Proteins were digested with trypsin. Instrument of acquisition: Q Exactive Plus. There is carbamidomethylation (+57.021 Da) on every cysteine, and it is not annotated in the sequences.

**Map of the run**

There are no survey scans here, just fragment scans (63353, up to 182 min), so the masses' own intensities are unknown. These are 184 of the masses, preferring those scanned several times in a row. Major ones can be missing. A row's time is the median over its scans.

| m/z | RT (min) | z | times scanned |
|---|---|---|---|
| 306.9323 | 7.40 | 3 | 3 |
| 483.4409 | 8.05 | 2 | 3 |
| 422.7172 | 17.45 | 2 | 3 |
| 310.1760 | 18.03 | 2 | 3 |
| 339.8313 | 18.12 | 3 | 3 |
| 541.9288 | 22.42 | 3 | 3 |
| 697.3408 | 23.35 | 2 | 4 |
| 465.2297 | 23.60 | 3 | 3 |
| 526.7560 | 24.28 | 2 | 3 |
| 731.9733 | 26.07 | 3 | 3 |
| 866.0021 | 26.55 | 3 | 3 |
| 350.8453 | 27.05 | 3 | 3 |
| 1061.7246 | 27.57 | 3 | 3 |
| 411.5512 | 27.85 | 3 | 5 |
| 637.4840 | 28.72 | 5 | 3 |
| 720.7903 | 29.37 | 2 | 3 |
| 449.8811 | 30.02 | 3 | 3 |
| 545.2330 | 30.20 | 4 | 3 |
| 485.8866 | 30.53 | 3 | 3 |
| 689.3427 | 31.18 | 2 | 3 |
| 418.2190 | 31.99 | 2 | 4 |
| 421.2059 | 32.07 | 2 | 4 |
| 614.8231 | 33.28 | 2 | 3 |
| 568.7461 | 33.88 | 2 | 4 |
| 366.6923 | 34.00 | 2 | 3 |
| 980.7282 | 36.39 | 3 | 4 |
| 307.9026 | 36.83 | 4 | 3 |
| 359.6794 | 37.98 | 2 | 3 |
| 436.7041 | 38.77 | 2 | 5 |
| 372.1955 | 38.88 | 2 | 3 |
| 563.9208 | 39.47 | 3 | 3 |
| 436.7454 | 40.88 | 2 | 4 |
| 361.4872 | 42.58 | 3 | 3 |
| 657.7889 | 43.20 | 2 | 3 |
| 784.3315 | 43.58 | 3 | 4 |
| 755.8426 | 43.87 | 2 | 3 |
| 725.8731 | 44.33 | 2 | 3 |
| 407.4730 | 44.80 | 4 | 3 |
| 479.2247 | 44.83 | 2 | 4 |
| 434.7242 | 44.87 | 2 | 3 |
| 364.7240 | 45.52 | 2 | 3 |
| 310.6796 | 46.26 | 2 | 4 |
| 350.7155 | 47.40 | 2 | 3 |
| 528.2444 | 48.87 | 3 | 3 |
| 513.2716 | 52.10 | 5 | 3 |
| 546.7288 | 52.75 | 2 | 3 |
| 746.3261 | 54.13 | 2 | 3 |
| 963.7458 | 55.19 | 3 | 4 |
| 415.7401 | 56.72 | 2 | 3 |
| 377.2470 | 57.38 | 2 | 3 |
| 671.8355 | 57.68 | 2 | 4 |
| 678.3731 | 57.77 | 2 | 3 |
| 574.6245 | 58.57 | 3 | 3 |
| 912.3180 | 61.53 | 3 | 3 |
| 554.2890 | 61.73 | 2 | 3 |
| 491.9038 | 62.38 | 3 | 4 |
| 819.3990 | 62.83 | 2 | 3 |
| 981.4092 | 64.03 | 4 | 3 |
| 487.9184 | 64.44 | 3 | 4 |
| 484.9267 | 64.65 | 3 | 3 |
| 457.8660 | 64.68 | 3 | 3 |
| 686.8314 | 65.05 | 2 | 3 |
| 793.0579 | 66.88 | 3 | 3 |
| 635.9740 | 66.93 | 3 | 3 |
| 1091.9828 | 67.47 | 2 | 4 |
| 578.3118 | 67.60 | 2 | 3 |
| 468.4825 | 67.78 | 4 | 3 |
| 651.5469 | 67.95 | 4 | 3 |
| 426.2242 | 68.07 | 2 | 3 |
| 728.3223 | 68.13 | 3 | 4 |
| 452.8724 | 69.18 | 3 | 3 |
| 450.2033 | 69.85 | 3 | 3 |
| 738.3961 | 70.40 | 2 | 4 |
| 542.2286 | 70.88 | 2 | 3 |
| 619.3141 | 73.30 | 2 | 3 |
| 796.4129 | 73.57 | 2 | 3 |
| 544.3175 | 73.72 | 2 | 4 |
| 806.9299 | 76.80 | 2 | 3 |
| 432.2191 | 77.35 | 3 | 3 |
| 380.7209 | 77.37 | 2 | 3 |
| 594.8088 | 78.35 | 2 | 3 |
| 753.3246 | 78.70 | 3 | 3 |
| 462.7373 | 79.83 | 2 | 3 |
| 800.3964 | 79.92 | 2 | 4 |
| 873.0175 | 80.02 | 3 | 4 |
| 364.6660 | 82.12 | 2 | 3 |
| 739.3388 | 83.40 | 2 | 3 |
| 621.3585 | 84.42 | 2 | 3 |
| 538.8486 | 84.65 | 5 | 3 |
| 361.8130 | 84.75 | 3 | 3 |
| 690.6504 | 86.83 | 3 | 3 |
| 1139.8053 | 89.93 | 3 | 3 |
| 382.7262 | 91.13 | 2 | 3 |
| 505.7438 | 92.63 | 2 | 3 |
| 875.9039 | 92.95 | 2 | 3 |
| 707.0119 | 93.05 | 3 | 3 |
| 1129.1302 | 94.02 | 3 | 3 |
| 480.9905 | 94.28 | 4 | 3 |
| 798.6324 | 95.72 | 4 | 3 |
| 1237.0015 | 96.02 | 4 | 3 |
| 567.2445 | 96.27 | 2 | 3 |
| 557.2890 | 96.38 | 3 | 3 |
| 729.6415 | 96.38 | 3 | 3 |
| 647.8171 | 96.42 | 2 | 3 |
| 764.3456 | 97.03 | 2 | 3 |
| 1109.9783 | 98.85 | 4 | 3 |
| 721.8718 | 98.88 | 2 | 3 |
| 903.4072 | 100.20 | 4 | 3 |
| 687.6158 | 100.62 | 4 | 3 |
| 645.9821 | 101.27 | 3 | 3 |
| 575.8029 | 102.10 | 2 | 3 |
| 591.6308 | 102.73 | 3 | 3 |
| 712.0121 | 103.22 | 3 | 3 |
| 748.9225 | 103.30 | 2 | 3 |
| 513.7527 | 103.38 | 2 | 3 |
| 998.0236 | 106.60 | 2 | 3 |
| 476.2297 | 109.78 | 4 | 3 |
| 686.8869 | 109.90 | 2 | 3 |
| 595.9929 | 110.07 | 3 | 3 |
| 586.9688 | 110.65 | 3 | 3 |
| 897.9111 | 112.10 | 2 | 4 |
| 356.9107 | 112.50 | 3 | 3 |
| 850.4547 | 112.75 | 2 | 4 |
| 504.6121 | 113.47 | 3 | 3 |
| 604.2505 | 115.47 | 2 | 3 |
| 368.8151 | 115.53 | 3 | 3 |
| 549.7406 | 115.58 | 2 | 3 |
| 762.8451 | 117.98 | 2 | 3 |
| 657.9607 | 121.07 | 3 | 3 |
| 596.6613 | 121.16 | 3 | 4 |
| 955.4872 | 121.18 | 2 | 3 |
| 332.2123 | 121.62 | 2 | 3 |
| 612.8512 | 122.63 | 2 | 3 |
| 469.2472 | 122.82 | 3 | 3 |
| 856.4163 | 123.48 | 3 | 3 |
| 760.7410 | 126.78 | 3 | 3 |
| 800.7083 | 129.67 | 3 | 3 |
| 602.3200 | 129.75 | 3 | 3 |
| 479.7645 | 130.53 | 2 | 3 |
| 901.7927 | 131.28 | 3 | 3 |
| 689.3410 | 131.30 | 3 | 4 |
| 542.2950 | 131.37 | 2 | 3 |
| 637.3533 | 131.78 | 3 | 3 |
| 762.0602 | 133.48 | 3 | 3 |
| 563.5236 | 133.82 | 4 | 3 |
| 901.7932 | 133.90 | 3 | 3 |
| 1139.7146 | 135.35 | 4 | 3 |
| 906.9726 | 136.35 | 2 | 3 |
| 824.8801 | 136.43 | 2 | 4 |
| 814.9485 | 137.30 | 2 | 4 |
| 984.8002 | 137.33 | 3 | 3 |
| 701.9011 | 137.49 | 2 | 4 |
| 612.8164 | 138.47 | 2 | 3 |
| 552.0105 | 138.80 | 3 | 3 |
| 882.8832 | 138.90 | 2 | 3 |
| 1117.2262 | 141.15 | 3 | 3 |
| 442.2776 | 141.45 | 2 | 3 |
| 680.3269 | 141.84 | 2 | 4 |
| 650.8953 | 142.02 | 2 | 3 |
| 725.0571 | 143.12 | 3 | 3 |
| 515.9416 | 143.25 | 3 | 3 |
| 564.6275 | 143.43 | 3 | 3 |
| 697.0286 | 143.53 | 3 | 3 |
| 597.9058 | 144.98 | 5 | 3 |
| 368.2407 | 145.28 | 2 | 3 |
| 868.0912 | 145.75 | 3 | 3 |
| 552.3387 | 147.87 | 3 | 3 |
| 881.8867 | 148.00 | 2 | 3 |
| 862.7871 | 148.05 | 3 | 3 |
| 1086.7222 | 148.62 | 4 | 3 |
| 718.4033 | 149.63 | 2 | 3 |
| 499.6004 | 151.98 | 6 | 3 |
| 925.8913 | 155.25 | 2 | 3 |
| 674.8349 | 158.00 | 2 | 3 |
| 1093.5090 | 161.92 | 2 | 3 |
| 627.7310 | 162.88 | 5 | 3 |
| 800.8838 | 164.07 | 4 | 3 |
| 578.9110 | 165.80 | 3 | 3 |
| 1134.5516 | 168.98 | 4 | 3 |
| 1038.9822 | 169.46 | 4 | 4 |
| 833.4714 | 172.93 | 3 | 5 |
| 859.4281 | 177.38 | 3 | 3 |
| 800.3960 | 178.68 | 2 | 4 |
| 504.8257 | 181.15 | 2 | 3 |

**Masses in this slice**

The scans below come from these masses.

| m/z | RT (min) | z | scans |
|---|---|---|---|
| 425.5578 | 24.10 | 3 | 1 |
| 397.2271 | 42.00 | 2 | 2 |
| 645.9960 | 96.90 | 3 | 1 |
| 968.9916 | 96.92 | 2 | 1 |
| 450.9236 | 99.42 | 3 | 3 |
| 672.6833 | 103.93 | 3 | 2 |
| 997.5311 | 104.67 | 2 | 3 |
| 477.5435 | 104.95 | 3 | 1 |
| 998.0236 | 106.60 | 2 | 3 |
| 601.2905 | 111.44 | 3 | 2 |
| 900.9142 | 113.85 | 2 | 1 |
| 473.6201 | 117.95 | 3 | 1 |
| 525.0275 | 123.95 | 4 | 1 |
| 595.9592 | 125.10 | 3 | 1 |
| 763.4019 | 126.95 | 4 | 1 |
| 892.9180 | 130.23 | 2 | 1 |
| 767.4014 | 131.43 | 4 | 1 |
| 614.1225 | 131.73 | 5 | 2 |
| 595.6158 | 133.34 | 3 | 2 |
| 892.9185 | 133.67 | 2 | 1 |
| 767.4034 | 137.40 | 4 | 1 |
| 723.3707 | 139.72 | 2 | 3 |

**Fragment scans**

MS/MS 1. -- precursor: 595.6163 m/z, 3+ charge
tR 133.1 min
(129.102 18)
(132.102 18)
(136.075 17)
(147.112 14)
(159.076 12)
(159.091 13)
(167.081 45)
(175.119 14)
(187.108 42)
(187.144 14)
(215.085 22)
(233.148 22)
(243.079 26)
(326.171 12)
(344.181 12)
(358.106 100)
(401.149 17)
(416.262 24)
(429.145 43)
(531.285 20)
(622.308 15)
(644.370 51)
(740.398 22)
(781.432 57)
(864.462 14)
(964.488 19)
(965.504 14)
Call: [-17.0265]-QMDAIDVTM[+15.9949]HLDQLR [99%]
Assignments:
(129.102 18) <n/a>
(132.102 18) <n/a>
(136.075 17) <n/a>
(147.112 14) <n/a>
(159.076 12) <n/a>
(159.091 13) <n/a>
(167.081 45) <n/a>
(175.119 14) <y1>
(187.108 42) <n/a>
(187.144 14) <n/a>
(215.085 22) <a2>
(233.148 22) <n/a>
(243.079 26) <b2>
(326.171 12) <n/a>
(344.181 12) <n/a>
(358.106 100) <b3>
(401.149 17) <a4>
(416.262 24) <y3>
(429.145 43) <b4>
(531.285 20) <y4>
(622.308 15) <y10^2+>
(644.370 51) <y5>
(740.398 22) <n/a>
(781.432 57) <y6>
(864.462 14) <y7-CH4SO>
(964.488 19) <n/a>
(965.504 14) <n/a>

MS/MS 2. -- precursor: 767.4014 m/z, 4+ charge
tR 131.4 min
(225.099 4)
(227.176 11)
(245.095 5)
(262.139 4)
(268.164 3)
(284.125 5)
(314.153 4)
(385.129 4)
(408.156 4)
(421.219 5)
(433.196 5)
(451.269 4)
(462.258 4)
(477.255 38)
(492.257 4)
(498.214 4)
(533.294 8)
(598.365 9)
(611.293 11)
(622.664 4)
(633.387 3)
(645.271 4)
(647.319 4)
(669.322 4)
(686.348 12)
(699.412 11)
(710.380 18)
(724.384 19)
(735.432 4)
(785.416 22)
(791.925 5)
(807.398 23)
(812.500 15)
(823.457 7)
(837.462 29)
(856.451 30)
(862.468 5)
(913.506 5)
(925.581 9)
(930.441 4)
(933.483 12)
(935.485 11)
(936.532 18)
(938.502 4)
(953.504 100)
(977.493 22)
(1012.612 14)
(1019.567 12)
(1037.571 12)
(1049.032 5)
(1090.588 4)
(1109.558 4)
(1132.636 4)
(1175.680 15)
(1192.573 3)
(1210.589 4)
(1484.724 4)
Call: LLSHCLLVTLASHHPADFTPAVH[+15.9949]ASLDK [90%]
Assignments:
(225.099 4) <internal SH>
(227.176 11) <b2>
(245.095 5) <n/a>
(262.139 4) <y2>
(268.164 3) <internal PAV>
(284.125 5) <internal PAD>
(314.153 4) <n/a>
(385.129 4) <internal SHC>
(408.156 4) <n/a>
(421.219 5) <internal PAVH[+15.9949]>
(433.196 5) <internal ASHH>
(451.269 4) <b4>
(462.258 4) <y4>
(477.255 38) <y9^2+>
(492.257 4) <internal PAVH[+15.9949]A>
(498.214 4) <internal LSHC>
(533.294 8) <y5>
(598.365 9) <n/a>
(611.293 11) <b5>
(622.664 4) <b17^3+>
(633.387 3) <n/a>
(645.271 4) <n/a>
(647.319 4) <n/a>
(669.322 4) <y6-NH3>
(686.348 12) <y6>
(699.412 11) <n/a>
(710.380 18) <n/a>
(724.384 19) <b6>
(735.432 4) <n/a>
(785.416 22) <y7>
(791.925 5) <b14^2+>
(807.398 23) <n/a>
(812.500 15) <n/a>
(823.457 7) <n/a>
(837.462 29) <b7>
(856.451 30) <y8>
(862.468 5) <n/a>
(913.506 5) <n/a>
(925.581 9) <n/a>
(930.441 4) <n/a>
(933.483 12) <b17^2+>
(935.485 11) <y9-H2O>
(936.532 18) <b8>
(938.502 4) <n/a>
(953.504 100) <y9>
(977.493 22) <n/a>
(1012.612 14) <n/a>
(1019.567 12) <b9-H2O>
(1037.571 12) <b9>
(1049.032 5) <n/a>
(1090.588 4) <n/a>
(1109.558 4) <n/a>
(1132.636 4) <b10-H2O>
(1175.680 15) <n/a>
(1192.573 3) <n/a>
(1210.589 4) <n/a>
(1484.724 4) <y14>

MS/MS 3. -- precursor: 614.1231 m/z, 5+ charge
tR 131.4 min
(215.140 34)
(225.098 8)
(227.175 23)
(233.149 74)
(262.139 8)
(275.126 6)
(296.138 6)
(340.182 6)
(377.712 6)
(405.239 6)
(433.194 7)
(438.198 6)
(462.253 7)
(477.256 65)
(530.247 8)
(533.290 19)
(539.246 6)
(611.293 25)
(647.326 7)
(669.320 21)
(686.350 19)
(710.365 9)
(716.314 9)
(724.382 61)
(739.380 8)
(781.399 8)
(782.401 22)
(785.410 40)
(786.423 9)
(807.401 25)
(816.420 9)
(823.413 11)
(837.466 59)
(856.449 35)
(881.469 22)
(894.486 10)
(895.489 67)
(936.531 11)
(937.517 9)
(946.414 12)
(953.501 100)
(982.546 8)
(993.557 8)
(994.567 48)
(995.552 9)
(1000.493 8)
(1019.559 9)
Call: LLSHCLLVTLASHHPADFTPAVH[+15.9949]ASLDK [40%]; anything else [60%]
Assignments:
(215.140 34) <internal TL>
(225.098 8) <internal SH>
(227.175 23) <b2>
(233.149 74) <n/a>
(262.139 8) <y2>
(275.126 6) <internal HH>
(296.138 6) <n/a>
(340.182 6) <n/a>
(377.712 6) <n/a>
(405.239 6) <n/a>
(433.194 7) <internal ASHH>
(438.198 6) <n/a>
(462.253 7) <y4>
(477.256 65) <y9^2+>
(530.247 8) <n/a>
(533.290 19) <y5>
(539.246 6) <n/a>
(611.293 25) <b5>
(647.326 7) <n/a>
(669.320 21) <y6-NH3>
(686.350 19) <y6>
(710.365 9) <n/a>
(716.314 9) <n/a>
(724.382 61) <b6>
(739.380 8) <n/a>
(781.399 8) <n/a>
(782.401 22) <n/a>
(785.410 40) <y7>
(786.423 9) <n/a>
(807.401 25) <n/a>
(816.420 9) <n/a>
(823.413 11) <n/a>
(837.466 59) <b7>
(856.449 35) <y8>
(881.469 22) <n/a>
(894.486 10) <n/a>
(895.489 67) <n/a>
(936.531 11) <b8>
(937.517 9) <n/a>
(946.414 12) <n/a>
(953.501 100) <y9>
(982.546 8) <n/a>
(993.557 8) <n/a>
(994.567 48) <n/a>
(995.552 9) <n/a>
(1000.493 8) <n/a>
(1019.559 9) <b9-H2O>

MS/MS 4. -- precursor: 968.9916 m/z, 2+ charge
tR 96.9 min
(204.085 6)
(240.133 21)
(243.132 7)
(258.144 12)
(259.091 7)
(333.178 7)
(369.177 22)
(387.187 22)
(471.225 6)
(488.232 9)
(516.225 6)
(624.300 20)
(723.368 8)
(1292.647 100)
Call: SGIEEKPMIEVVYQGEK selected as M+1 [90%]
Assignments:
(204.085 6) <n/a>
(240.133 21) <b3-H2O>
(243.132 7) <internal IE>
(258.144 12) <b3>
(259.091 7) <internal EE>
(333.178 7) <y3>
(369.177 22) <b4-H2O>
(387.187 22) <b4>
(471.225 6) <internal PMIE>
(488.232 9) <a5>
(516.225 6) <b5>
(624.300 20) <y5>
(723.368 8) <y6>
(1292.647 100) <y11>

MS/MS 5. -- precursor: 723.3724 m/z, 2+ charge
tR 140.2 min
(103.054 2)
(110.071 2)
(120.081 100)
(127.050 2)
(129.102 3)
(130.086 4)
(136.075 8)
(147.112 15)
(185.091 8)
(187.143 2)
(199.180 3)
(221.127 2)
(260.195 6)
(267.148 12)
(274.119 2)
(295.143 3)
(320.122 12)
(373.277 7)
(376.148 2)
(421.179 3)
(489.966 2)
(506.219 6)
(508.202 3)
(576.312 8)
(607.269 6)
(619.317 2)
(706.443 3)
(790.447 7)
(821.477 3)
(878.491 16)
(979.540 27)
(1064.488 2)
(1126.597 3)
Call: GDFFTGDAYVILK [99%]
Assignments:
(103.054 2) <n/a>
(110.071 2) <n/a>
(120.081 100) <imm. F>
(127.050 2) <n/a>
(129.102 3) <y1-H2O>
(130.086 4) <y1-NH3>
(136.075 8) <imm. Y>
(147.112 15) <y1>
(185.091 8) <n/a>
(187.143 2) <n/a>
(199.180 3) <n/a>
(221.127 2) <n/a>
(260.195 6) <y2>
(267.148 12) <internal FF-CO>
(274.119 2) <n/a>
(295.143 3) <internal FF>
(320.122 12) <b3>
(373.277 7) <y3>
(376.148 2) <n/a>
(421.179 3) <n/a>
(489.966 2) <n/a>
(506.219 6) <n/a>
(508.202 3) <n/a>
(576.312 8) <n/a>
(607.269 6) <n/a>
(619.317 2) <n/a>
(706.443 3) <y6>
(790.447 7) <n/a>
(821.477 3) <y7>
(878.491 16) <y8>
(979.540 27) <y9>
(1064.488 2) <n/a>
(1126.597 3) <y10>

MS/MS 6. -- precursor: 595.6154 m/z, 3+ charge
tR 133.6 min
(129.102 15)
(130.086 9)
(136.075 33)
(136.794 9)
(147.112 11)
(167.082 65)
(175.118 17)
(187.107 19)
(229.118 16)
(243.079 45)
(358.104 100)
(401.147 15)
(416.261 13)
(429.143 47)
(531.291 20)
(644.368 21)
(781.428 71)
Same precursor as scan 1. The peaks in common include scan 1's b2, b3, b4, y1, y3, y4, y5 and y6.
Call: [-17.0265]-QMDAIDVTM[+15.9949]HLDQLR [99%]
Assignments:
(129.102 15) <n/a>
(130.086 9) <n/a>
(136.075 33) <n/a>
(136.794 9) <n/a>
(147.112 11) <n/a>
(167.082 65) <n/a>
(175.118 17) <y1>
(187.107 19) <n/a>
(229.118 16) <internal ID>
(243.079 45) <b2>
(358.104 100) <b3>
(401.147 15) <a4>
(416.261 13) <y3>
(429.143 47) <b4>
(531.291 20) <y4>
(644.368 21) <y5>
(781.428 71) <y6>

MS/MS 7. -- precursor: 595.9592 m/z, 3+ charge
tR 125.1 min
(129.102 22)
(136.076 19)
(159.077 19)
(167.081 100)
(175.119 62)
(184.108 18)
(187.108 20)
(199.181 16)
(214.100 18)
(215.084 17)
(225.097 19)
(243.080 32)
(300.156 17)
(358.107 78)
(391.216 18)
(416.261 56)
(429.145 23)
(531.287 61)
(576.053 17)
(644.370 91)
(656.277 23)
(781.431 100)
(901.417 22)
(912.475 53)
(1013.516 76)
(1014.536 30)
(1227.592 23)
Compared with scan 1, this peptide measures about 1.03 Da heavier. Shared peaks include that scan's y1, y3, y4, y5 and y6.
Call: QMDAIDVTMHLDQLR [99%]
Assignments:
(129.102 22) <n/a>
(136.076 19) <n/a>
(159.077 19) <n/a>
(167.081 100) <n/a>
(175.119 62) <y1>
(184.108 18) <n/a>
(187.108 20) <n/a>
(199.181 16) <n/a>
(214.100 18) <n/a>
(215.084 17) <n/a>
(225.097 19) <n/a>
(243.080 32) <b2-NH3>
(300.156 17) <internal DAI>
(358.107 78) <b3-NH3>
(391.216 18) <y6^2+>
(416.261 56) <y3>
(429.145 23) <b4-NH3>
(531.287 61) <y4>
(576.053 17) <n/a>
(644.370 91) <y5>
(656.277 23) <b6-H2O>
(781.431 100) <y6>
(901.417 22) <n/a>
(912.475 53) <y7>
(1013.516 76) <y8>
(1014.536 30) <n/a>
(1227.592 23) <y10>

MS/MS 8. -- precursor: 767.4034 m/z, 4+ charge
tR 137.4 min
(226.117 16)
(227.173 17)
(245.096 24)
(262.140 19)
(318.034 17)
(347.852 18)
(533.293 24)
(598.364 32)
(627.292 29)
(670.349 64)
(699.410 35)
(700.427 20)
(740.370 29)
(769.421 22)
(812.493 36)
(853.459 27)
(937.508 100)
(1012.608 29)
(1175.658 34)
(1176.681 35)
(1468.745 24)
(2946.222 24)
Call: LLSH[+15.9949]CLLVTLASHHPADFTPAVHASLDK [40%]; anything else [60%]
Assignments:
(226.117 16) <n/a>
(227.173 17) <b2>
(245.096 24) <n/a>
(262.140 19) <y2>
(318.034 17) <n/a>
(347.852 18) <n/a>
(533.293 24) <y5>
(598.364 32) <n/a>
(627.292 29) <b5>
(670.349 64) <y6>
(699.410 35) <n/a>
(700.427 20) <n/a>
(740.370 29) <b6>
(769.421 22) <y7>
(812.493 36) <n/a>
(853.459 27) <b7>
(937.508 100) <y9>
(1012.608 29) <n/a>
(1175.658 34) <n/a>
(1176.681 35) <n/a>
(1468.745 24) <y14>
(2946.222 24) <n/a>

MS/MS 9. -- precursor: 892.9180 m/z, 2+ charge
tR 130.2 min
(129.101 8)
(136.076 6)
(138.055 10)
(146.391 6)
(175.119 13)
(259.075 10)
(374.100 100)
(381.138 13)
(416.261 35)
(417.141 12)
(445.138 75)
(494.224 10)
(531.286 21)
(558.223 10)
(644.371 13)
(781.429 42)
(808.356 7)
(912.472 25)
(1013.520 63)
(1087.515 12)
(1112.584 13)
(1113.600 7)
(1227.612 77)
The same neutral mass as scan 6, at another charge, but 3 min earlier. A modification may sit on another residue here, which would move the fragments between the two sites. Recurring here: scan 6's y1, y3, y4, y5 and y6.
Call: [-17.0265]-QM[+15.9949]DAIDVTMHLDQLR [99%]
Assignments:
(129.101 8) <n/a>
(136.076 6) <n/a>
(138.055 10) <n/a>
(146.391 6) <n/a>
(175.119 13) <y1>
(259.075 10) <b2>
(374.100 100) <b3>
(381.138 13) <b4-CH4SO>
(416.261 35) <y3>
(417.141 12) <a4>
(445.138 75) <b4>
(494.224 10) <b5-CH4SO>
(531.286 21) <y4>
(558.223 10) <b5>
(644.371 13) <y5>
(781.429 42) <y6>
(808.356 7) <n/a>
(912.472 25) <y7>
(1013.520 63) <y8>
(1087.515 12) <n/a>
(1112.584 13) <y9>
(1113.600 7) <n/a>
(1227.612 77) <y10>

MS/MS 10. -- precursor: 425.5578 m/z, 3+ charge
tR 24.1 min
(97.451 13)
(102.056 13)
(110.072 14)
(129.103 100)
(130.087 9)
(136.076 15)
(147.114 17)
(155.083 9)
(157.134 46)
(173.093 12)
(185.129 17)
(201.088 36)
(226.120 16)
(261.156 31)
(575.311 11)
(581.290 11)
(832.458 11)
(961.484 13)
Call: LAEEEKNTVNK [99%]
Assignments:
(97.451 13) <n/a>
(102.056 13) <imm. E>
(110.072 14) <n/a>
(129.103 100) <y1-H2O>
(130.087 9) <y1-NH3>
(136.076 15) <n/a>
(147.114 17) <y1>
(155.083 9) <n/a>
(157.134 46) <a2>
(173.093 12) <internal AE-CO>
(185.129 17) <b2>
(201.088 36) <internal AE>
(226.120 16) <n/a>
(261.156 31) <y2>
(575.311 11) <y5>
(581.290 11) <y10^2+>
(832.458 11) <y7>
(961.484 13) <y8>

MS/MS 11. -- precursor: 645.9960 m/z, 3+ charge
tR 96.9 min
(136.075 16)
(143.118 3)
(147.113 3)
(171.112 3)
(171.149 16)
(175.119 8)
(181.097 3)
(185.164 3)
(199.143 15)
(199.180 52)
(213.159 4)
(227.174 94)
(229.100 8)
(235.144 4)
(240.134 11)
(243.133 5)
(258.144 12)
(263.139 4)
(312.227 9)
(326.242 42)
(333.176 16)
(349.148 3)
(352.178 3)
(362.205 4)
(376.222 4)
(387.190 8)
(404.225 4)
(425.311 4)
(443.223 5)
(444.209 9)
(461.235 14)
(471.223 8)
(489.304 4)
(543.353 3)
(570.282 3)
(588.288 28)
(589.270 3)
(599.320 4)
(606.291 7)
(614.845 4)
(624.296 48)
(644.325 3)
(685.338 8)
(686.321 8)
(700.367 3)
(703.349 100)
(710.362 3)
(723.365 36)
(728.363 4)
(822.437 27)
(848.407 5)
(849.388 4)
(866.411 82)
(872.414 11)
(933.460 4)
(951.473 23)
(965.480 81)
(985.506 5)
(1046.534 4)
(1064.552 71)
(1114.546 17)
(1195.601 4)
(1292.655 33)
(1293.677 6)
Call: SGIEEKPMIEVVYQGEK [99%]
Assignments:
(136.075 16) <imm. Y>
(143.118 3) <n/a>
(147.113 3) <y1>
(171.112 3) <n/a>
(171.149 16) <n/a>
(175.119 8) <n/a>
(181.097 3) <n/a>
(185.164 3) <n/a>
(199.143 15) <n/a>
(199.180 52) <n/a>
(213.159 4) <n/a>
(227.174 94) <n/a>
(229.100 8) <n/a>
(235.144 4) <n/a>
(240.134 11) <b3-H2O>
(243.133 5) <n/a>
(258.144 12) <b3>
(263.139 4) <n/a>
(312.227 9) <n/a>
(326.242 42) <n/a>
(333.176 16) <y3>
(349.148 3) <internal YQG>
(352.178 3) <n/a>
(362.205 4) <internal VVY>
(376.222 4) <n/a>
(387.190 8) <b4>
(404.225 4) <n/a>
(425.311 4) <n/a>
(443.223 5) <y4-H2O>
(444.209 9) <y4-NH3>
(461.235 14) <y4>
(471.223 8) <internal PMIE>
(489.304 4) <n/a>
(543.353 3) <n/a>
(570.282 3) <n/a>
(588.288 28) <n/a>
(589.270 3) <n/a>
(599.320 4) <n/a>
(606.291 7) <y5-H2O>
(614.845 4) <n/a>
(624.296 48) <y5>
(644.325 3) <b6>
(685.338 8) <n/a>
(686.321 8) <n/a>
(700.367 3) <n/a>
(703.349 100) <n/a>
(710.362 3) <n/a>
(723.365 36) <y6>
(728.363 4) <n/a>
(822.437 27) <y7>
(848.407 5) <n/a>
(849.388 4) <n/a>
(866.411 82) <n/a>
(872.414 11) <b8>
(933.460 4) <y8-H2O>
(951.473 23) <y8>
(965.480 81) <n/a>
(985.506 5) <b9>
(1046.534 4) <n/a>
(1064.552 71) <y9>
(1114.546 17) <b10>
(1195.601 4) <y10>
(1292.655 33) <y11>
(1293.677 6) <n/a>

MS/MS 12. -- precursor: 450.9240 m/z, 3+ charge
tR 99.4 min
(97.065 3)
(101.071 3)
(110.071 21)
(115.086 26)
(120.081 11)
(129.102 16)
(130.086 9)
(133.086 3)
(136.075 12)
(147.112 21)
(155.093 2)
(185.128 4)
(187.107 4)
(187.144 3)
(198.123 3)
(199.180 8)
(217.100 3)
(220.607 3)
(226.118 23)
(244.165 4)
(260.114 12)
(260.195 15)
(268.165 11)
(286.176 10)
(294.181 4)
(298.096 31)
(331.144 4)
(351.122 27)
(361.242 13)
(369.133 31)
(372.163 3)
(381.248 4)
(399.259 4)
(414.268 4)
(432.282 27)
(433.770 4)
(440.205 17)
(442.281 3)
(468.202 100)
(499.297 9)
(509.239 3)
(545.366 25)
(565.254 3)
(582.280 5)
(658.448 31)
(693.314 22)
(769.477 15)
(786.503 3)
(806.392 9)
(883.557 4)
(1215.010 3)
Call: HCAVPQLIATLK [99%]
Assignments:
(97.065 3) <n/a>
(101.071 3) <imm. Q>
(110.071 21) <imm. H>
(115.086 26) <n/a>
(120.081 11) <n/a>
(129.102 16) <y1-H2O>
(130.086 9) <y1-NH3>
(133.086 3) <n/a>
(136.075 12) <n/a>
(147.112 21) <y1>
(155.093 2) <n/a>
(185.128 4) <internal IA>
(187.107 4) <n/a>
(187.144 3) <n/a>
(198.123 3) <internal PQ-CO>
(199.180 8) <n/a>
(217.100 3) <n/a>
(220.607 3) <n/a>
(226.118 23) <internal PQ>
(244.165 4) <n/a>
(260.114 12) <n/a>
(260.195 15) <y2>
(268.165 11) <internal AVP>
(286.176 10) <internal IAT>
(294.181 4) <n/a>
(298.096 31) <b2>
(331.144 4) <internal CAV>
(351.122 27) <b3-H2O>
(361.242 13) <y3>
(369.133 31) <b3>
(372.163 3) <n/a>
(381.248 4) <n/a>
(399.259 4) <internal LIAT>
(414.268 4) <y4-H2O>
(432.282 27) <y4>
(433.770 4) <y8-NH3^2+>
(440.205 17) <a4>
(442.281 3) <y8^2+>
(468.202 100) <b4>
(499.297 9) <n/a>
(509.239 3) <n/a>
(545.366 25) <y5>
(565.254 3) <b5>
(582.280 5) <n/a>
(658.448 31) <y6>
(693.314 22) <b6>
(769.477 15) <y7-NH3>
(786.503 3) <y7>
(806.392 9) <b7>
(883.557 4) <y8>
(1215.010 3) <n/a>

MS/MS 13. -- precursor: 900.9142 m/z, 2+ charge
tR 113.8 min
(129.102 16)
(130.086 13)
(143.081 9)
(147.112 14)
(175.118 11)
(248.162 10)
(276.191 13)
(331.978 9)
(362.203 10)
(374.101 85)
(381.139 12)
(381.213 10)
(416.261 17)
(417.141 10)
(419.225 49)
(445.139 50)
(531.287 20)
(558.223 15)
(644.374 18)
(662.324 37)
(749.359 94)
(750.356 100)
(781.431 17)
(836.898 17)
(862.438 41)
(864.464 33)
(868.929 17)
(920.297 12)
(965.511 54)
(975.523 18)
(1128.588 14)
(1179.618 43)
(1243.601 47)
Relative to scan 1, the neutral mass is about 15.99 Da heavier. The peaks in common include that scan's y1, y3, y4, y5 and y6. Moved by the same mass: that scan's b3 to 374.101, b4 to 445.139.
Call: [-17.0265]-QM[+15.9949]DAIDVTM[+15.9949]HLDQLR [99%]
Assignments:
(129.102 16) <n/a>
(130.086 13) <n/a>
(143.081 9) <n/a>
(147.112 14) <n/a>
(175.118 11) <y1>
(248.162 10) <n/a>
(276.191 13) <n/a>
(331.978 9) <n/a>
(362.203 10) <n/a>
(374.101 85) <b3>
(381.139 12) <b4-CH4SO>
(381.213 10) <n/a>
(416.261 17) <y3>
(417.141 10) <a4>
(419.225 49) <n/a>
(445.139 50) <b4>
(531.287 20) <y4>
(558.223 15) <b5>
(644.374 18) <y5>
(662.324 37) <n/a>
(749.359 94) <n/a>
(750.356 100) <n/a>
(781.431 17) <y6>
(836.898 17) <n/a>
(862.438 41) <n/a>
(864.464 33) <y7-CH4SO>
(868.929 17) <n/a>
(920.297 12) <n/a>
(965.511 54) <y8-CH4SO>
(975.523 18) <n/a>
(1128.588 14) <y9>
(1179.618 43) <y10-CH4SO>
(1243.601 47) <y10>

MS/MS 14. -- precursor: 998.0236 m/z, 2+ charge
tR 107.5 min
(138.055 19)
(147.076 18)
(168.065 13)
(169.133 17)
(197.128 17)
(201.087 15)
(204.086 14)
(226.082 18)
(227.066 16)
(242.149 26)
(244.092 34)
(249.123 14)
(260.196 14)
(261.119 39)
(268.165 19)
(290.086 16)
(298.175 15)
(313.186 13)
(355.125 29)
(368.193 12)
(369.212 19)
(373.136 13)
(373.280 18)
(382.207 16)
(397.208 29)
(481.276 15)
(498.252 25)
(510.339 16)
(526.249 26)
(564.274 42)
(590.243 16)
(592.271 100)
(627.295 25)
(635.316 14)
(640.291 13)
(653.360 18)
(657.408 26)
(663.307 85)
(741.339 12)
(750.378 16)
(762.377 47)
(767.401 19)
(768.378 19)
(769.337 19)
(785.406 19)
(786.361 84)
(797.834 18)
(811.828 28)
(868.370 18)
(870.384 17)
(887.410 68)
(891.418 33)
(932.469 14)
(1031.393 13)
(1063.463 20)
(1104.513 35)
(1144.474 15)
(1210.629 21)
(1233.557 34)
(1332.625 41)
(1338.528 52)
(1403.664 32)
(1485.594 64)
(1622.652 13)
Call: IQASVATNPIITPVAQ[+0.9840]ENQ [85%]; anything else [15%]
Assignments:
(138.055 19) <n/a>
(147.076 18) <y1>
(168.065 13) <n/a>
(169.133 17) <n/a>
(197.128 17) <n/a>
(201.087 15) <n/a>
(204.086 14) <n/a>
(226.082 18) <n/a>
(227.066 16) <n/a>
(242.149 26) <b2>
(244.092 34) <y2-NH3>
(249.123 14) <n/a>
(260.196 14) <n/a>
(261.119 39) <y2>
(268.165 19) <internal PVA>
(290.086 16) <n/a>
(298.175 15) <internal TPV>
(313.186 13) <b3>
(355.125 29) <n/a>
(368.193 12) <n/a>
(369.212 19) <internal TPVA>
(373.136 13) <y3-NH3>
(373.280 18) <n/a>
(382.207 16) <b4-H2O>
(397.208 29) <internal PVAQ[+0.9840]>
(481.276 15) <b5-H2O>
(498.252 25) <n/a>
(510.339 16) <n/a>
(526.249 26) <internal PVAQ[+0.9840]E>
(564.274 42) <n/a>
(590.243 16) <y5>
(592.271 100) <n/a>
(627.295 25) <n/a>
(635.316 14) <n/a>
(640.291 13) <internal PVAQ[+0.9840]EN>
(653.360 18) <b7-H2O>
(657.408 26) <n/a>
(663.307 85) <n/a>
(741.339 12) <n/a>
(750.378 16) <n/a>
(762.377 47) <n/a>
(767.401 19) <b8-H2O>
(768.378 19) <n/a>
(769.337 19) <y7-NH3>
(785.406 19) <b8>
(786.361 84) <y7>
(797.834 18) <n/a>
(811.828 28) <n/a>
(868.370 18) <n/a>
(870.384 17) <y8-NH3>
(887.410 68) <y8>
(891.418 33) <n/a>
(932.469 14) <n/a>
(1031.393 13) <n/a>
(1063.463 20) <n/a>
(1104.513 35) <n/a>
(1144.474 15) <n/a>
(1210.629 21) <y11>
(1233.557 34) <n/a>
(1332.625 41) <n/a>
(1338.528 52) <n/a>
(1403.664 32) <n/a>
(1485.594 64) <n/a>
(1622.652 13) <n/a>

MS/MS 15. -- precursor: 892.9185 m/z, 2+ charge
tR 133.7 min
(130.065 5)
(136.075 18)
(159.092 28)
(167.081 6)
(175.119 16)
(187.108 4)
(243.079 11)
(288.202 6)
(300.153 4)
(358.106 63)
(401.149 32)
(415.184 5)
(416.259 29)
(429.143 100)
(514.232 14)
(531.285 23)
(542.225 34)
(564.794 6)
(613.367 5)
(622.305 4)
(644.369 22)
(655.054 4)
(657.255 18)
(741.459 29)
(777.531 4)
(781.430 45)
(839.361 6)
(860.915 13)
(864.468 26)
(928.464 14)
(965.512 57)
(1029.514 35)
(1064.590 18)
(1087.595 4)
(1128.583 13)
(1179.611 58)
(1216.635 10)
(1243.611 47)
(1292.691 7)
The same precursor as scan 9, but 3 min later. A modification may sit on another residue here, which would move the fragments between the two sites. Recurring here: that scan's y1, y3, y4, y5 and y6.
Call: [-17.0265]-QMDAIDVTM[+15.9949]HLDQLR [99%]
Assignments:
(130.065 5) <n/a>
(136.075 18) <n/a>
(159.092 28) <n/a>
(167.081 6) <n/a>
(175.119 16) <y1>
(187.108 4) <n/a>
(243.079 11) <b2>
(288.202 6) <y2>
(300.153 4) <internal DAI>
(358.106 63) <b3>
(401.149 32) <a4>
(415.184 5) <internal DAID>
(416.259 29) <y3>
(429.143 100) <b4>
(514.232 14) <a5>
(531.285 23) <y4>
(542.225 34) <b5>
(564.794 6) <y9^2+>
(613.367 5) <n/a>
(622.305 4) <y10^2+>
(644.369 22) <y5>
(655.054 4) <n/a>
(657.255 18) <b6>
(741.459 29) <n/a>
(777.531 4) <n/a>
(781.430 45) <y6>
(839.361 6) <b8-H2O>
(860.915 13) <precursor-CH4SO^2+>
(864.468 26) <y7-CH4SO>
(928.464 14) <y7>
(965.512 57) <y8-CH4SO>
(1029.514 35) <y8>
(1064.590 18) <n/a>
(1087.595 4) <n/a>
(1128.583 13) <y9>
(1179.611 58) <y10-CH4SO>
(1216.635 10) <n/a>
(1243.611 47) <y10>
(1292.691 7) <y11-CH4SO>

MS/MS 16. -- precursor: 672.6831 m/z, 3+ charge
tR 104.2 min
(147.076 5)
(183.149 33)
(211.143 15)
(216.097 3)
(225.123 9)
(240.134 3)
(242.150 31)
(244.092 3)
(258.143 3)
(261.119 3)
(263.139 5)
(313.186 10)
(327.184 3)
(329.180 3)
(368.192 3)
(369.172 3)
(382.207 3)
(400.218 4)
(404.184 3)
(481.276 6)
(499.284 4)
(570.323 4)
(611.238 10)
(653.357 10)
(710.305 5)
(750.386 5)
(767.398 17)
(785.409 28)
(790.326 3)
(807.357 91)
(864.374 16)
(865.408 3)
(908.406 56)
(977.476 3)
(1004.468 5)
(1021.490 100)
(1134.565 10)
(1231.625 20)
Relative to scan 14, this peptide measures about 20.99 Da heavier. Shared peaks include that scan's b2, b3, b8, y1 and y2. Shifted by that mass: scan 14's y5 to 611.238, y7 to 807.357, y8 to 908.406, y11 to 1231.625.
Call: IQASVATNPIITPVAQENQ + a sodium ion in place of a proton (+21.982 Da) (site open) [90%]
Assignments:
(147.076 5) <y1>
(183.149 33) <internal PI-CO>
(211.143 15) <internal PI>
(216.097 3) <internal TN>
(225.123 9) <b2-NH3>
(240.134 3) <internal ASV-H2O>
(242.150 31) <b2>
(244.092 3) <y2-NH3>
(258.143 3) <internal ASV>
(261.119 3) <y2>
(263.139 5) <n/a>
(313.186 10) <b3>
(327.184 3) <n/a>
(329.180 3) <internal ASVA>
(368.192 3) <n/a>
(369.172 3) <n/a>
(382.207 3) <b4-H2O>
(400.218 4) <b4>
(404.184 3) <n/a>
(481.276 6) <b5-H2O>
(499.284 4) <b5>
(570.323 4) <b6>
(611.238 10) <y5>
(653.357 10) <b7-H2O>
(710.305 5) <y6>
(750.386 5) <n/a>
(767.398 17) <b8-H2O>
(785.409 28) <b8>
(790.326 3) <y7-NH3>
(807.357 91) <y7>
(864.374 16) <n/a>
(865.408 3) <n/a>
(908.406 56) <y8>
(977.476 3) <n/a>
(1004.468 5) <y9-NH3>
(1021.490 100) <y9>
(1134.565 10) <y10>
(1231.625 20) <y11>

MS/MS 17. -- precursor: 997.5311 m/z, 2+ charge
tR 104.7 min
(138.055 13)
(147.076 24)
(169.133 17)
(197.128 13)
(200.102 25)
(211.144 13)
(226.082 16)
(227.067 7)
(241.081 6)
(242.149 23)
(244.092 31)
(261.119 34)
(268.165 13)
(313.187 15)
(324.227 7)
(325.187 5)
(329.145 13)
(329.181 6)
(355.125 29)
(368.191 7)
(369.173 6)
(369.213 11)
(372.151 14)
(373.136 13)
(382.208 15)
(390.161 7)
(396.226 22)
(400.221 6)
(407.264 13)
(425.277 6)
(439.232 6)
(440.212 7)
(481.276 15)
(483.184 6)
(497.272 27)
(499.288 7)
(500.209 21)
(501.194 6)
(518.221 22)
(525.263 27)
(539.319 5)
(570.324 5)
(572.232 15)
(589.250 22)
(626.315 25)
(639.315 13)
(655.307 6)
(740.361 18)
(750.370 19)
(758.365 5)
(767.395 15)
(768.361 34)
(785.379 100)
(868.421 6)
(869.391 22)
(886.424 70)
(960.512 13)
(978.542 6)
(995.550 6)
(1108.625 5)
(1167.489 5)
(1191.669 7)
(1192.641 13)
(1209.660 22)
Against scan 14, the neutral mass is about 0.98 Da lighter. Recurring here: that scan's b2, b3, y1 and y2. Shifted by that mass: that scan's y7 to 785.379, y8 to 886.424.
Call: IQASVATNPIITPVAQENQ [99%]
Assignments:
(138.055 13) <n/a>
(147.076 24) <y1>
(169.133 17) <internal PV-CO>
(197.128 13) <internal PV>
(200.102 25) <internal QA>
(211.144 13) <internal PI>
(226.082 16) <n/a>
(227.067 7) <n/a>
(241.081 6) <n/a>
(242.149 23) <b2>
(244.092 31) <y2-NH3>
(261.119 34) <y2>
(268.165 13) <internal PVA>
(313.187 15) <b3>
(324.227 7) <internal PII>
(325.187 5) <internal NPI>
(329.145 13) <internal AQE>
(329.181 6) <internal ASVA>
(355.125 29) <n/a>
(368.191 7) <n/a>
(369.173 6) <n/a>
(369.213 11) <internal TPVA>
(372.151 14) <y3-H2O>
(373.136 13) <y3-NH3>
(382.208 15) <b4-H2O>
(390.161 7) <y3>
(396.226 22) <internal PVAQ>
(400.221 6) <b4>
(407.264 13) <n/a>
(425.277 6) <internal PIIT>
(439.232 6) <n/a>
(440.212 7) <n/a>
(481.276 15) <b5-H2O>
(483.184 6) <n/a>
(497.272 27) <n/a>
(499.288 7) <b5>
(500.209 21) <y4-H2O>
(501.194 6) <y4-NH3>
(518.221 22) <y4>
(525.263 27) <internal PVAQE>
(539.319 5) <n/a>
(570.324 5) <b6>
(572.232 15) <y5-NH3>
(589.250 22) <n/a>
(626.315 25) <n/a>
(639.315 13) <n/a>
(655.307 6) <n/a>
(740.361 18) <n/a>
(750.370 19) <n/a>
(758.365 5) <n/a>
(767.395 15) <n/a>
(768.361 34) <n/a>
(785.379 100) <y7>
(868.421 6) <y8-H2O>
(869.391 22) <y8-NH3>
(886.424 70) <y8>
(960.512 13) <n/a>
(978.542 6) <n/a>
(995.550 6) <b10>
(1108.625 5) <b11>
(1167.489 5) <n/a>
(1191.669 7) <b12-H2O>
(1192.641 13) <n/a>
(1209.660 22) <n/a>

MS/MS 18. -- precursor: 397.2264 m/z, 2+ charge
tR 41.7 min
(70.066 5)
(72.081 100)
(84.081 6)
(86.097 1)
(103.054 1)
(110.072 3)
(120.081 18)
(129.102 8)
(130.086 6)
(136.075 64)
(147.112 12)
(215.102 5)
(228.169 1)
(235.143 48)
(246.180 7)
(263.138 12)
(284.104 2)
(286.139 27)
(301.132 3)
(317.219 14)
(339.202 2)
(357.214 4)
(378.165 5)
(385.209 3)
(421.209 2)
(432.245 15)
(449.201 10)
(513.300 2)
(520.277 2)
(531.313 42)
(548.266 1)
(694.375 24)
Call: VYVDAVK [99%]
Assignments:
(70.066 5) <n/a>
(72.081 100) <imm. V>
(84.081 6) <imm. K-NH3>
(86.097 1) <n/a>
(103.054 1) <n/a>
(110.072 3) <n/a>
(120.081 18) <n/a>
(129.102 8) <y1-H2O>
(130.086 6) <y1-NH3>
(136.075 64) <imm. Y>
(147.112 12) <y1>
(215.102 5) <internal VD>
(228.169 1) <y2-H2O>
(235.143 48) <a2>
(246.180 7) <y2>
(263.138 12) <b2>
(284.104 2) <n/a>
(286.139 27) <internal VDA>
(301.132 3) <n/a>
(317.219 14) <y3>
(339.202 2) <n/a>
(357.214 4) <n/a>
(378.165 5) <internal YVD>
(385.209 3) <internal VDAV>
(421.209 2) <n/a>
(432.245 15) <y4>
(449.201 10) <internal YVDA>
(513.300 2) <y5-H2O>
(520.277 2) <a5>
(531.313 42) <y5>
(548.266 1) <b5>
(694.375 24) <y6>

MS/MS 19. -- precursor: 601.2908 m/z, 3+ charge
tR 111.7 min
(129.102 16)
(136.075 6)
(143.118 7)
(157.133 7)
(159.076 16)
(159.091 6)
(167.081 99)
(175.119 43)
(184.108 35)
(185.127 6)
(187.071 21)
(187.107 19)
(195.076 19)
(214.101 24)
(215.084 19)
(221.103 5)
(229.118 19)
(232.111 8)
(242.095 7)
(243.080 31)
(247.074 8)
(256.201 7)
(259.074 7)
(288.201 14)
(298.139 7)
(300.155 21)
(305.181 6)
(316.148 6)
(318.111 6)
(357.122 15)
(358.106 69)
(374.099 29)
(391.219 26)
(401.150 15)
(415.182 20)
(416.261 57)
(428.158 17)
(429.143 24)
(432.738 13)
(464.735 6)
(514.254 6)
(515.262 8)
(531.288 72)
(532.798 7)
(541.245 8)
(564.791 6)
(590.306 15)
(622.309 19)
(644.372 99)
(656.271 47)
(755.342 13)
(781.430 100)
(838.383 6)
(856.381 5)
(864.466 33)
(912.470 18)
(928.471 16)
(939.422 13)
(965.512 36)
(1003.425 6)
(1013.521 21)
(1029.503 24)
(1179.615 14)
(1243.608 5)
Compared with scan 13, this peptide measures about 1.04 Da heavier. The peaks in common include that scan's y1, y3, y4, y5, y6 and y10.
Call: QMDAIDVTM[+15.9949]HLDQLR [99%]
Assignments:
(129.102 16) <n/a>
(136.075 6) <n/a>
(143.118 7) <n/a>
(157.133 7) <internal AI-CO>
(159.076 16) <internal DA-CO>
(159.091 6) <n/a>
(167.081 99) <n/a>
(175.119 43) <y1>
(184.108 35) <n/a>
(185.127 6) <internal AI>
(187.071 21) <internal DA>
(187.107 19) <n/a>
(195.076 19) <n/a>
(214.101 24) <n/a>
(215.084 19) <n/a>
(221.103 5) <n/a>
(229.118 19) <internal ID>
(232.111 8) <a2>
(242.095 7) <b2-H2O>
(243.080 31) <b2-NH3>
(247.074 8) <internal MD>
(256.201 7) <n/a>
(259.074 7) <n/a>
(288.201 14) <y2>
(298.139 7) <internal DVT-H2O>
(300.155 21) <internal DAI>
(305.181 6) <n/a>
(316.148 6) <internal DVT>
(318.111 6) <internal MDA>
(357.122 15) <b3-H2O>
(358.106 69) <b3-NH3>
(374.099 29) <n/a>
(391.219 26) <y6^2+>
(401.150 15) <n/a>
(415.182 20) <internal DAID>
(416.261 57) <y3>
(428.158 17) <b4-H2O>
(429.143 24) <b4-NH3>
(432.738 13) <y7-CH4SO^2+>
(464.735 6) <y7^2+>
(514.254 6) <n/a>
(515.262 8) <y8^2+>
(531.288 72) <y4>
(532.798 7) <y9-CH4SO^2+>
(541.245 8) <b5-H2O>
(564.791 6) <y9^2+>
(590.306 15) <y10-CH4SO^2+>
(622.309 19) <y10^2+>
(644.372 99) <y5>
(656.271 47) <b6-H2O>
(755.342 13) <b7-H2O>
(781.430 100) <y6>
(838.383 6) <n/a>
(856.381 5) <b8-H2O>
(864.466 33) <y7-CH4SO>
(912.470 18) <n/a>
(928.471 16) <y7>
(939.422 13) <n/a>
(965.512 36) <y8-CH4SO>
(1003.425 6) <b9-H2O>
(1013.521 21) <n/a>
(1029.503 24) <y8>
(1179.615 14) <y10-CH4SO>
(1243.608 5) <y10>

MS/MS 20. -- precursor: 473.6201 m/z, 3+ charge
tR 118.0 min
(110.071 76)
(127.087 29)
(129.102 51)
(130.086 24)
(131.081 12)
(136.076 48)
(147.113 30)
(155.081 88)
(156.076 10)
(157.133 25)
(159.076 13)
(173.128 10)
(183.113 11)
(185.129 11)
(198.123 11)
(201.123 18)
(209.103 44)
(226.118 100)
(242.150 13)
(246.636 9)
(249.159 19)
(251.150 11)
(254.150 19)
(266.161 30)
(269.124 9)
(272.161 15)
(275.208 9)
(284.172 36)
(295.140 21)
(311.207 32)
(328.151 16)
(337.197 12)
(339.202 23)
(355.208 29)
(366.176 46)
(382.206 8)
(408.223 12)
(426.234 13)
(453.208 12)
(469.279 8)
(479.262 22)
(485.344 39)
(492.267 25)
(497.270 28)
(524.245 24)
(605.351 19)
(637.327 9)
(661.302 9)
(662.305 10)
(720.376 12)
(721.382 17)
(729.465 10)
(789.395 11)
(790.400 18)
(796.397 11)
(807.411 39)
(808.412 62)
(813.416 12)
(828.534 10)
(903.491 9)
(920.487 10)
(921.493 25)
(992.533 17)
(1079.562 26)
Call: YLNSLVMIPLKK [90%]
Assignments:
(110.071 76) <n/a>
(127.087 29) <n/a>
(129.102 51) <y1-H2O>
(130.086 24) <y1-NH3>
(131.081 12) <n/a>
(136.076 48) <imm. Y>
(147.113 30) <y1>
(155.081 88) <n/a>
(156.076 10) <n/a>
(157.133 25) <n/a>
(159.076 13) <n/a>
(173.128 10) <n/a>
(183.113 11) <n/a>
(185.129 11) <n/a>
(198.123 11) <n/a>
(201.123 18) <n/a>
(209.103 44) <n/a>
(226.118 100) <n/a>
(242.150 13) <n/a>
(246.636 9) <n/a>
(249.159 19) <a2>
(251.150 11) <n/a>
(254.150 19) <n/a>
(266.161 30) <n/a>
(269.124 9) <n/a>
(272.161 15) <n/a>
(275.208 9) <y2>
(284.172 36) <n/a>
(295.140 21) <n/a>
(311.207 32) <n/a>
(328.151 16) <n/a>
(337.197 12) <n/a>
(339.202 23) <n/a>
(355.208 29) <n/a>
(366.176 46) <n/a>
(382.206 8) <n/a>
(408.223 12) <n/a>
(426.234 13) <n/a>
(453.208 12) <n/a>
(469.279 8) <n/a>
(479.262 22) <n/a>
(485.344 39) <y4>
(492.267 25) <n/a>
(497.270 28) <n/a>
(524.245 24) <n/a>
(605.351 19) <n/a>
(637.327 9) <n/a>
(661.302 9) <n/a>
(662.305 10) <n/a>
(720.376 12) <n/a>
(721.382 17) <n/a>
(729.465 10) <y6>
(789.395 11) <n/a>
(790.400 18) <n/a>
(796.397 11) <n/a>
(807.411 39) <n/a>
(808.412 62) <n/a>
(813.416 12) <n/a>
(828.534 10) <y7>
(903.491 9) <n/a>
(920.487 10) <n/a>
(921.493 25) <n/a>
(992.533 17) <n/a>
(1079.562 26) <n/a>

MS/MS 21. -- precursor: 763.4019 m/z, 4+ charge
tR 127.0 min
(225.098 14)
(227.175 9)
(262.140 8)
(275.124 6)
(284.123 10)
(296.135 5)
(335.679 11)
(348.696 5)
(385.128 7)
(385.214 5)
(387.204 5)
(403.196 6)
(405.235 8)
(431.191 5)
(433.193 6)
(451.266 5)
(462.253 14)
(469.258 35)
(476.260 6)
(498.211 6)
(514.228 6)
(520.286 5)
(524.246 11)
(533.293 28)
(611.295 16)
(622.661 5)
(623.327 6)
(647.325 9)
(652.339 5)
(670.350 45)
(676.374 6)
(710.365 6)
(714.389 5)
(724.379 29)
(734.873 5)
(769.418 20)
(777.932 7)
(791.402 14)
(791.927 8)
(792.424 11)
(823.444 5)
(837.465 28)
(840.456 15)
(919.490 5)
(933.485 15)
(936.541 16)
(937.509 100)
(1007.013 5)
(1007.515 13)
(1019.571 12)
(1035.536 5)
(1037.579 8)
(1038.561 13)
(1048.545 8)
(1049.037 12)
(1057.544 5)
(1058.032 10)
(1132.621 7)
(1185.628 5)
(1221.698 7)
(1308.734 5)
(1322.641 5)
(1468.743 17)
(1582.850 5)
Against scan 2, this peptide measures about 16.00 Da lighter. Shared peaks include scan 2's b7, b9, b14^2+, b17^2+, b17^3+, y2, y4 and y5. Moved by the same mass, divided by the ion's charge: that scan's y6 to 670.350, y7 to 769.418, y8 to 840.456, y9 to 937.509, y9^2+ to 469.258.
Call: LLSHCLLVTLASHHPADFTPAVHASLDK [99%]
Assignments:
(225.098 14) <internal SH>
(227.175 9) <b2>
(262.140 8) <y2>
(275.124 6) <internal HH>
(284.123 10) <internal PAD>
(296.135 5) <internal ASH>
(335.679 11) <y6^2+>
(348.696 5) <n/a>
(385.128 7) <internal SHC>
(385.214 5) <y7^2+>
(387.204 5) <internal CLL>
(403.196 6) <n/a>
(405.235 8) <n/a>
(431.191 5) <internal PADF>
(433.193 6) <internal ASHH>
(451.266 5) <b4>
(462.253 14) <y4>
(469.258 35) <y9^2+>
(476.260 6) <internal PAVHA>
(498.211 6) <internal LSHC>
(514.228 6) <n/a>
(520.286 5) <n/a>
(524.246 11) <n/a>
(533.293 28) <y5>
(611.295 16) <b5>
(622.661 5) <b17^3+>
(623.327 6) <n/a>
(647.325 9) <n/a>
(652.339 5) <y6-H2O>
(670.350 45) <y6>
(676.374 6) <n/a>
(710.365 6) <n/a>
(714.389 5) <b13-H2O^2+>
(724.379 29) <b6>
(734.873 5) <y14^2+>
(769.418 20) <y7>
(777.932 7) <n/a>
(791.402 14) <n/a>
(791.927 8) <b14^2+>
(792.424 11) <b14^2+ isotope>
(823.444 5) <n/a>
(837.465 28) <b7>
(840.456 15) <y8>
(919.490 5) <y9-H2O>
(933.485 15) <b17^2+>
(936.541 16) <n/a>
(937.509 100) <y9>
(1007.013 5) <b18^2+>
(1007.515 13) <y19^2+>
(1019.571 12) <b9-H2O>
(1035.536 5) <n/a>
(1037.579 8) <b9>
(1038.561 13) <y10>
(1048.545 8) <b19-H2O^2+>
(1049.037 12) <y20-H2O^2+>
(1057.544 5) <b19^2+>
(1058.032 10) <y20^2+>
(1132.621 7) <n/a>
(1185.628 5) <y11>
(1221.698 7) <b11>
(1308.734 5) <b12>
(1322.641 5) <n/a>
(1468.743 17) <y14>
(1582.850 5) <b14>

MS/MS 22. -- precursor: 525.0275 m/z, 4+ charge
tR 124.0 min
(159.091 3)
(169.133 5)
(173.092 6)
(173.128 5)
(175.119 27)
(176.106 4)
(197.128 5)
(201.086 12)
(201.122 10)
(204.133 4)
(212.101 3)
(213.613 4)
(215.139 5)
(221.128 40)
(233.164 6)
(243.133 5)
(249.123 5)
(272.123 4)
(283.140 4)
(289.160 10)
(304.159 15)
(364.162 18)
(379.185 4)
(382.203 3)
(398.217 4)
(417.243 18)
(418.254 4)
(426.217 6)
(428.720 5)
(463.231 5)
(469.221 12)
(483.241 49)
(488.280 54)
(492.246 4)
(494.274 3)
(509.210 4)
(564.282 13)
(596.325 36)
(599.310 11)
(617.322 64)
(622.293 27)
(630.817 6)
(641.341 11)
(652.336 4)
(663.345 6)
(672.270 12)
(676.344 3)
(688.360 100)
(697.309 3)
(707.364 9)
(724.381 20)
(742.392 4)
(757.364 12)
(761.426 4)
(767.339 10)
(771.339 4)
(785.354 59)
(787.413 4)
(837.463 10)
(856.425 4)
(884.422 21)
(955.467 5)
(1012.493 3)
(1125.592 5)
Call: TFKDLHFLEELQLGHNR [99%]
Assignments:
(159.091 3) <n/a>
(169.133 5) <n/a>
(173.092 6) <n/a>
(173.128 5) <n/a>
(175.119 27) <y1>
(176.106 4) <n/a>
(197.128 5) <n/a>
(201.086 12) <n/a>
(201.122 10) <n/a>
(204.133 4) <n/a>
(212.101 3) <n/a>
(213.613 4) <y3^2+>
(215.139 5) <n/a>
(221.128 40) <a2>
(233.164 6) <n/a>
(243.133 5) <n/a>
(249.123 5) <b2>
(272.123 4) <n/a>
(283.140 4) <n/a>
(289.160 10) <y2>
(304.159 15) <n/a>
(364.162 18) <n/a>
(379.185 4) <n/a>
(382.203 3) <n/a>
(398.217 4) <internal LHF>
(417.243 18) <n/a>
(418.254 4) <n/a>
(426.217 6) <y3>
(428.720 5) <n/a>
(463.231 5) <n/a>
(469.221 12) <n/a>
(483.241 49) <y4>
(488.280 54) <n/a>
(492.246 4) <b4>
(494.274 3) <internal KDLH>
(509.210 4) <n/a>
(564.282 13) <n/a>
(596.325 36) <y5>
(599.310 11) <n/a>
(617.322 64) <n/a>
(622.293 27) <b10-NH3^2+>
(630.817 6) <b10^2+>
(641.341 11) <n/a>
(652.336 4) <n/a>
(663.345 6) <n/a>
(672.270 12) <n/a>
(676.344 3) <n/a>
(688.360 100) <n/a>
(697.309 3) <n/a>
(707.364 9) <y6-NH3>
(724.381 20) <y6>
(742.392 4) <b6>
(757.364 12) <n/a>
(761.426 4) <n/a>
(767.339 10) <n/a>
(771.339 4) <n/a>
(785.354 59) <n/a>
(787.413 4) <n/a>
(837.463 10) <y7>
(856.425 4) <n/a>
(884.422 21) <n/a>
(955.467 5) <n/a>
(1012.493 3) <n/a>
(1125.592 5) <n/a>

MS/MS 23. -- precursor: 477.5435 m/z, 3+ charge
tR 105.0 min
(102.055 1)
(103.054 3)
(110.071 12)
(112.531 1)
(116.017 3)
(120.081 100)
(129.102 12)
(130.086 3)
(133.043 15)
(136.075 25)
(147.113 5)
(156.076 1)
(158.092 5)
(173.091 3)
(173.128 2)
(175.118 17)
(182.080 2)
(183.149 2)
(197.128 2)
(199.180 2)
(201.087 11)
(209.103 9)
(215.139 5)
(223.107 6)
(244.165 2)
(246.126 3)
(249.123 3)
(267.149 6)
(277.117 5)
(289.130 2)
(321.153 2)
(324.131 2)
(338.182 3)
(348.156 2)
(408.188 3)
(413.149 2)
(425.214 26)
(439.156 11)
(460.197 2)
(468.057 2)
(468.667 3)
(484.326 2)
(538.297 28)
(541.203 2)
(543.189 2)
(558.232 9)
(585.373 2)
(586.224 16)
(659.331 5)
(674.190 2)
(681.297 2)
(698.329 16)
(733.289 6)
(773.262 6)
Call: AHDDFFCLSYR [99%]
Assignments:
(102.055 1) <n/a>
(103.054 3) <n/a>
(110.071 12) <imm. H>
(112.531 1) <n/a>
(116.017 3) <n/a>
(120.081 100) <imm. F>
(129.102 12) <n/a>
(130.086 3) <n/a>
(133.043 15) <imm. C(cam)>
(136.075 25) <imm. Y>
(147.113 5) <n/a>
(156.076 1) <n/a>
(158.092 5) <y1-NH3>
(173.091 3) <n/a>
(173.128 2) <n/a>
(175.118 17) <y1>
(182.080 2) <n/a>
(183.149 2) <n/a>
(197.128 2) <n/a>
(199.180 2) <n/a>
(201.087 11) <n/a>
(209.103 9) <b2>
(215.139 5) <n/a>
(223.107 6) <n/a>
(244.165 2) <n/a>
(246.126 3) <n/a>
(249.123 3) <n/a>
(267.149 6) <n/a>
(277.117 5) <n/a>
(289.130 2) <n/a>
(321.153 2) <y2-NH3>
(324.131 2) <b3>
(338.182 3) <y2>
(348.156 2) <n/a>
(408.188 3) <y3-NH3>
(413.149 2) <n/a>
(425.214 26) <y3>
(439.156 11) <b4>
(460.197 2) <n/a>
(468.057 2) <n/a>
(468.667 3) <n/a>
(484.326 2) <n/a>
(538.297 28) <y4>
(541.203 2) <n/a>
(543.189 2) <n/a>
(558.232 9) <a5>
(585.373 2) <n/a>
(586.224 16) <b5>
(659.331 5) <n/a>
(674.190 2) <n/a>
(681.297 2) <y5-NH3>
(698.329 16) <y5>
(733.289 6) <b6>
(773.262 6) <n/a>

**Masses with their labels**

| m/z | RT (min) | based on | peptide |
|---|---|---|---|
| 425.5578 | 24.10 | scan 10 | LAEEEKNTVNK |
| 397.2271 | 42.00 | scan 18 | VYVDAVK |
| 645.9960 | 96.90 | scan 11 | SGIEEKPMIEVVYQGEK |
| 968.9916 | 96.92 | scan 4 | SGIEEKPMIEVVYQGEK selected as M+1 |
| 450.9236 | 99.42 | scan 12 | HCAVPQLIATLK |
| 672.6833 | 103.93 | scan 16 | IQASVATNPIITPVAQENQ, carrying a sodium ion in place of a proton (+21.982 Da) at an undetermined site |
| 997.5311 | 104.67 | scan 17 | IQASVATNPIITPVAQENQ |
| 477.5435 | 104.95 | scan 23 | AHDDFFCLSYR |
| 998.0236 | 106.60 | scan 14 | IQASVATNPIITPVAQ[+0.9840]ENQ |
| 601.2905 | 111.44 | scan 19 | QMDAIDVTM[+15.9949]HLDQLR |
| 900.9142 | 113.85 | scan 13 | [-17.0265]-QM[+15.9949]DAIDVTM[+15.9949]HLDQLR |
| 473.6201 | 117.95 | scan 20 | YLNSLVMIPLKK |
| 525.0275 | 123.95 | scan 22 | TFKDLHFLEELQLGHNR |
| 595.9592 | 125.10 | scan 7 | QMDAIDVTMHLDQLR |
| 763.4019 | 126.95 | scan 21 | LLSHCLLVTLASHHPADFTPAVHASLDK |
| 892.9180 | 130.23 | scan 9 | [-17.0265]-QM[+15.9949]DAIDVTMHLDQLR |
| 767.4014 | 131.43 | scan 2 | LLSHCLLVTLASHHPADFTPAVH[+15.9949]ASLDK |
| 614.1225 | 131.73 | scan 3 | LLSHCLLVTLASHHPADFTPAVH[+15.9949]ASLDK (only a guess) |
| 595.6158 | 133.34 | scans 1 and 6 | [-17.0265]-QMDAIDVTM[+15.9949]HLDQLR |
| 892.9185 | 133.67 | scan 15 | [-17.0265]-QMDAIDVTM[+15.9949]HLDQLR |
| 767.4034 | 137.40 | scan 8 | LLSH[+15.9949]CLLVTLASHHPADFTPAVHASLDK (only a guess) |
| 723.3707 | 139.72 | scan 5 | GDFFTGDAYVILK |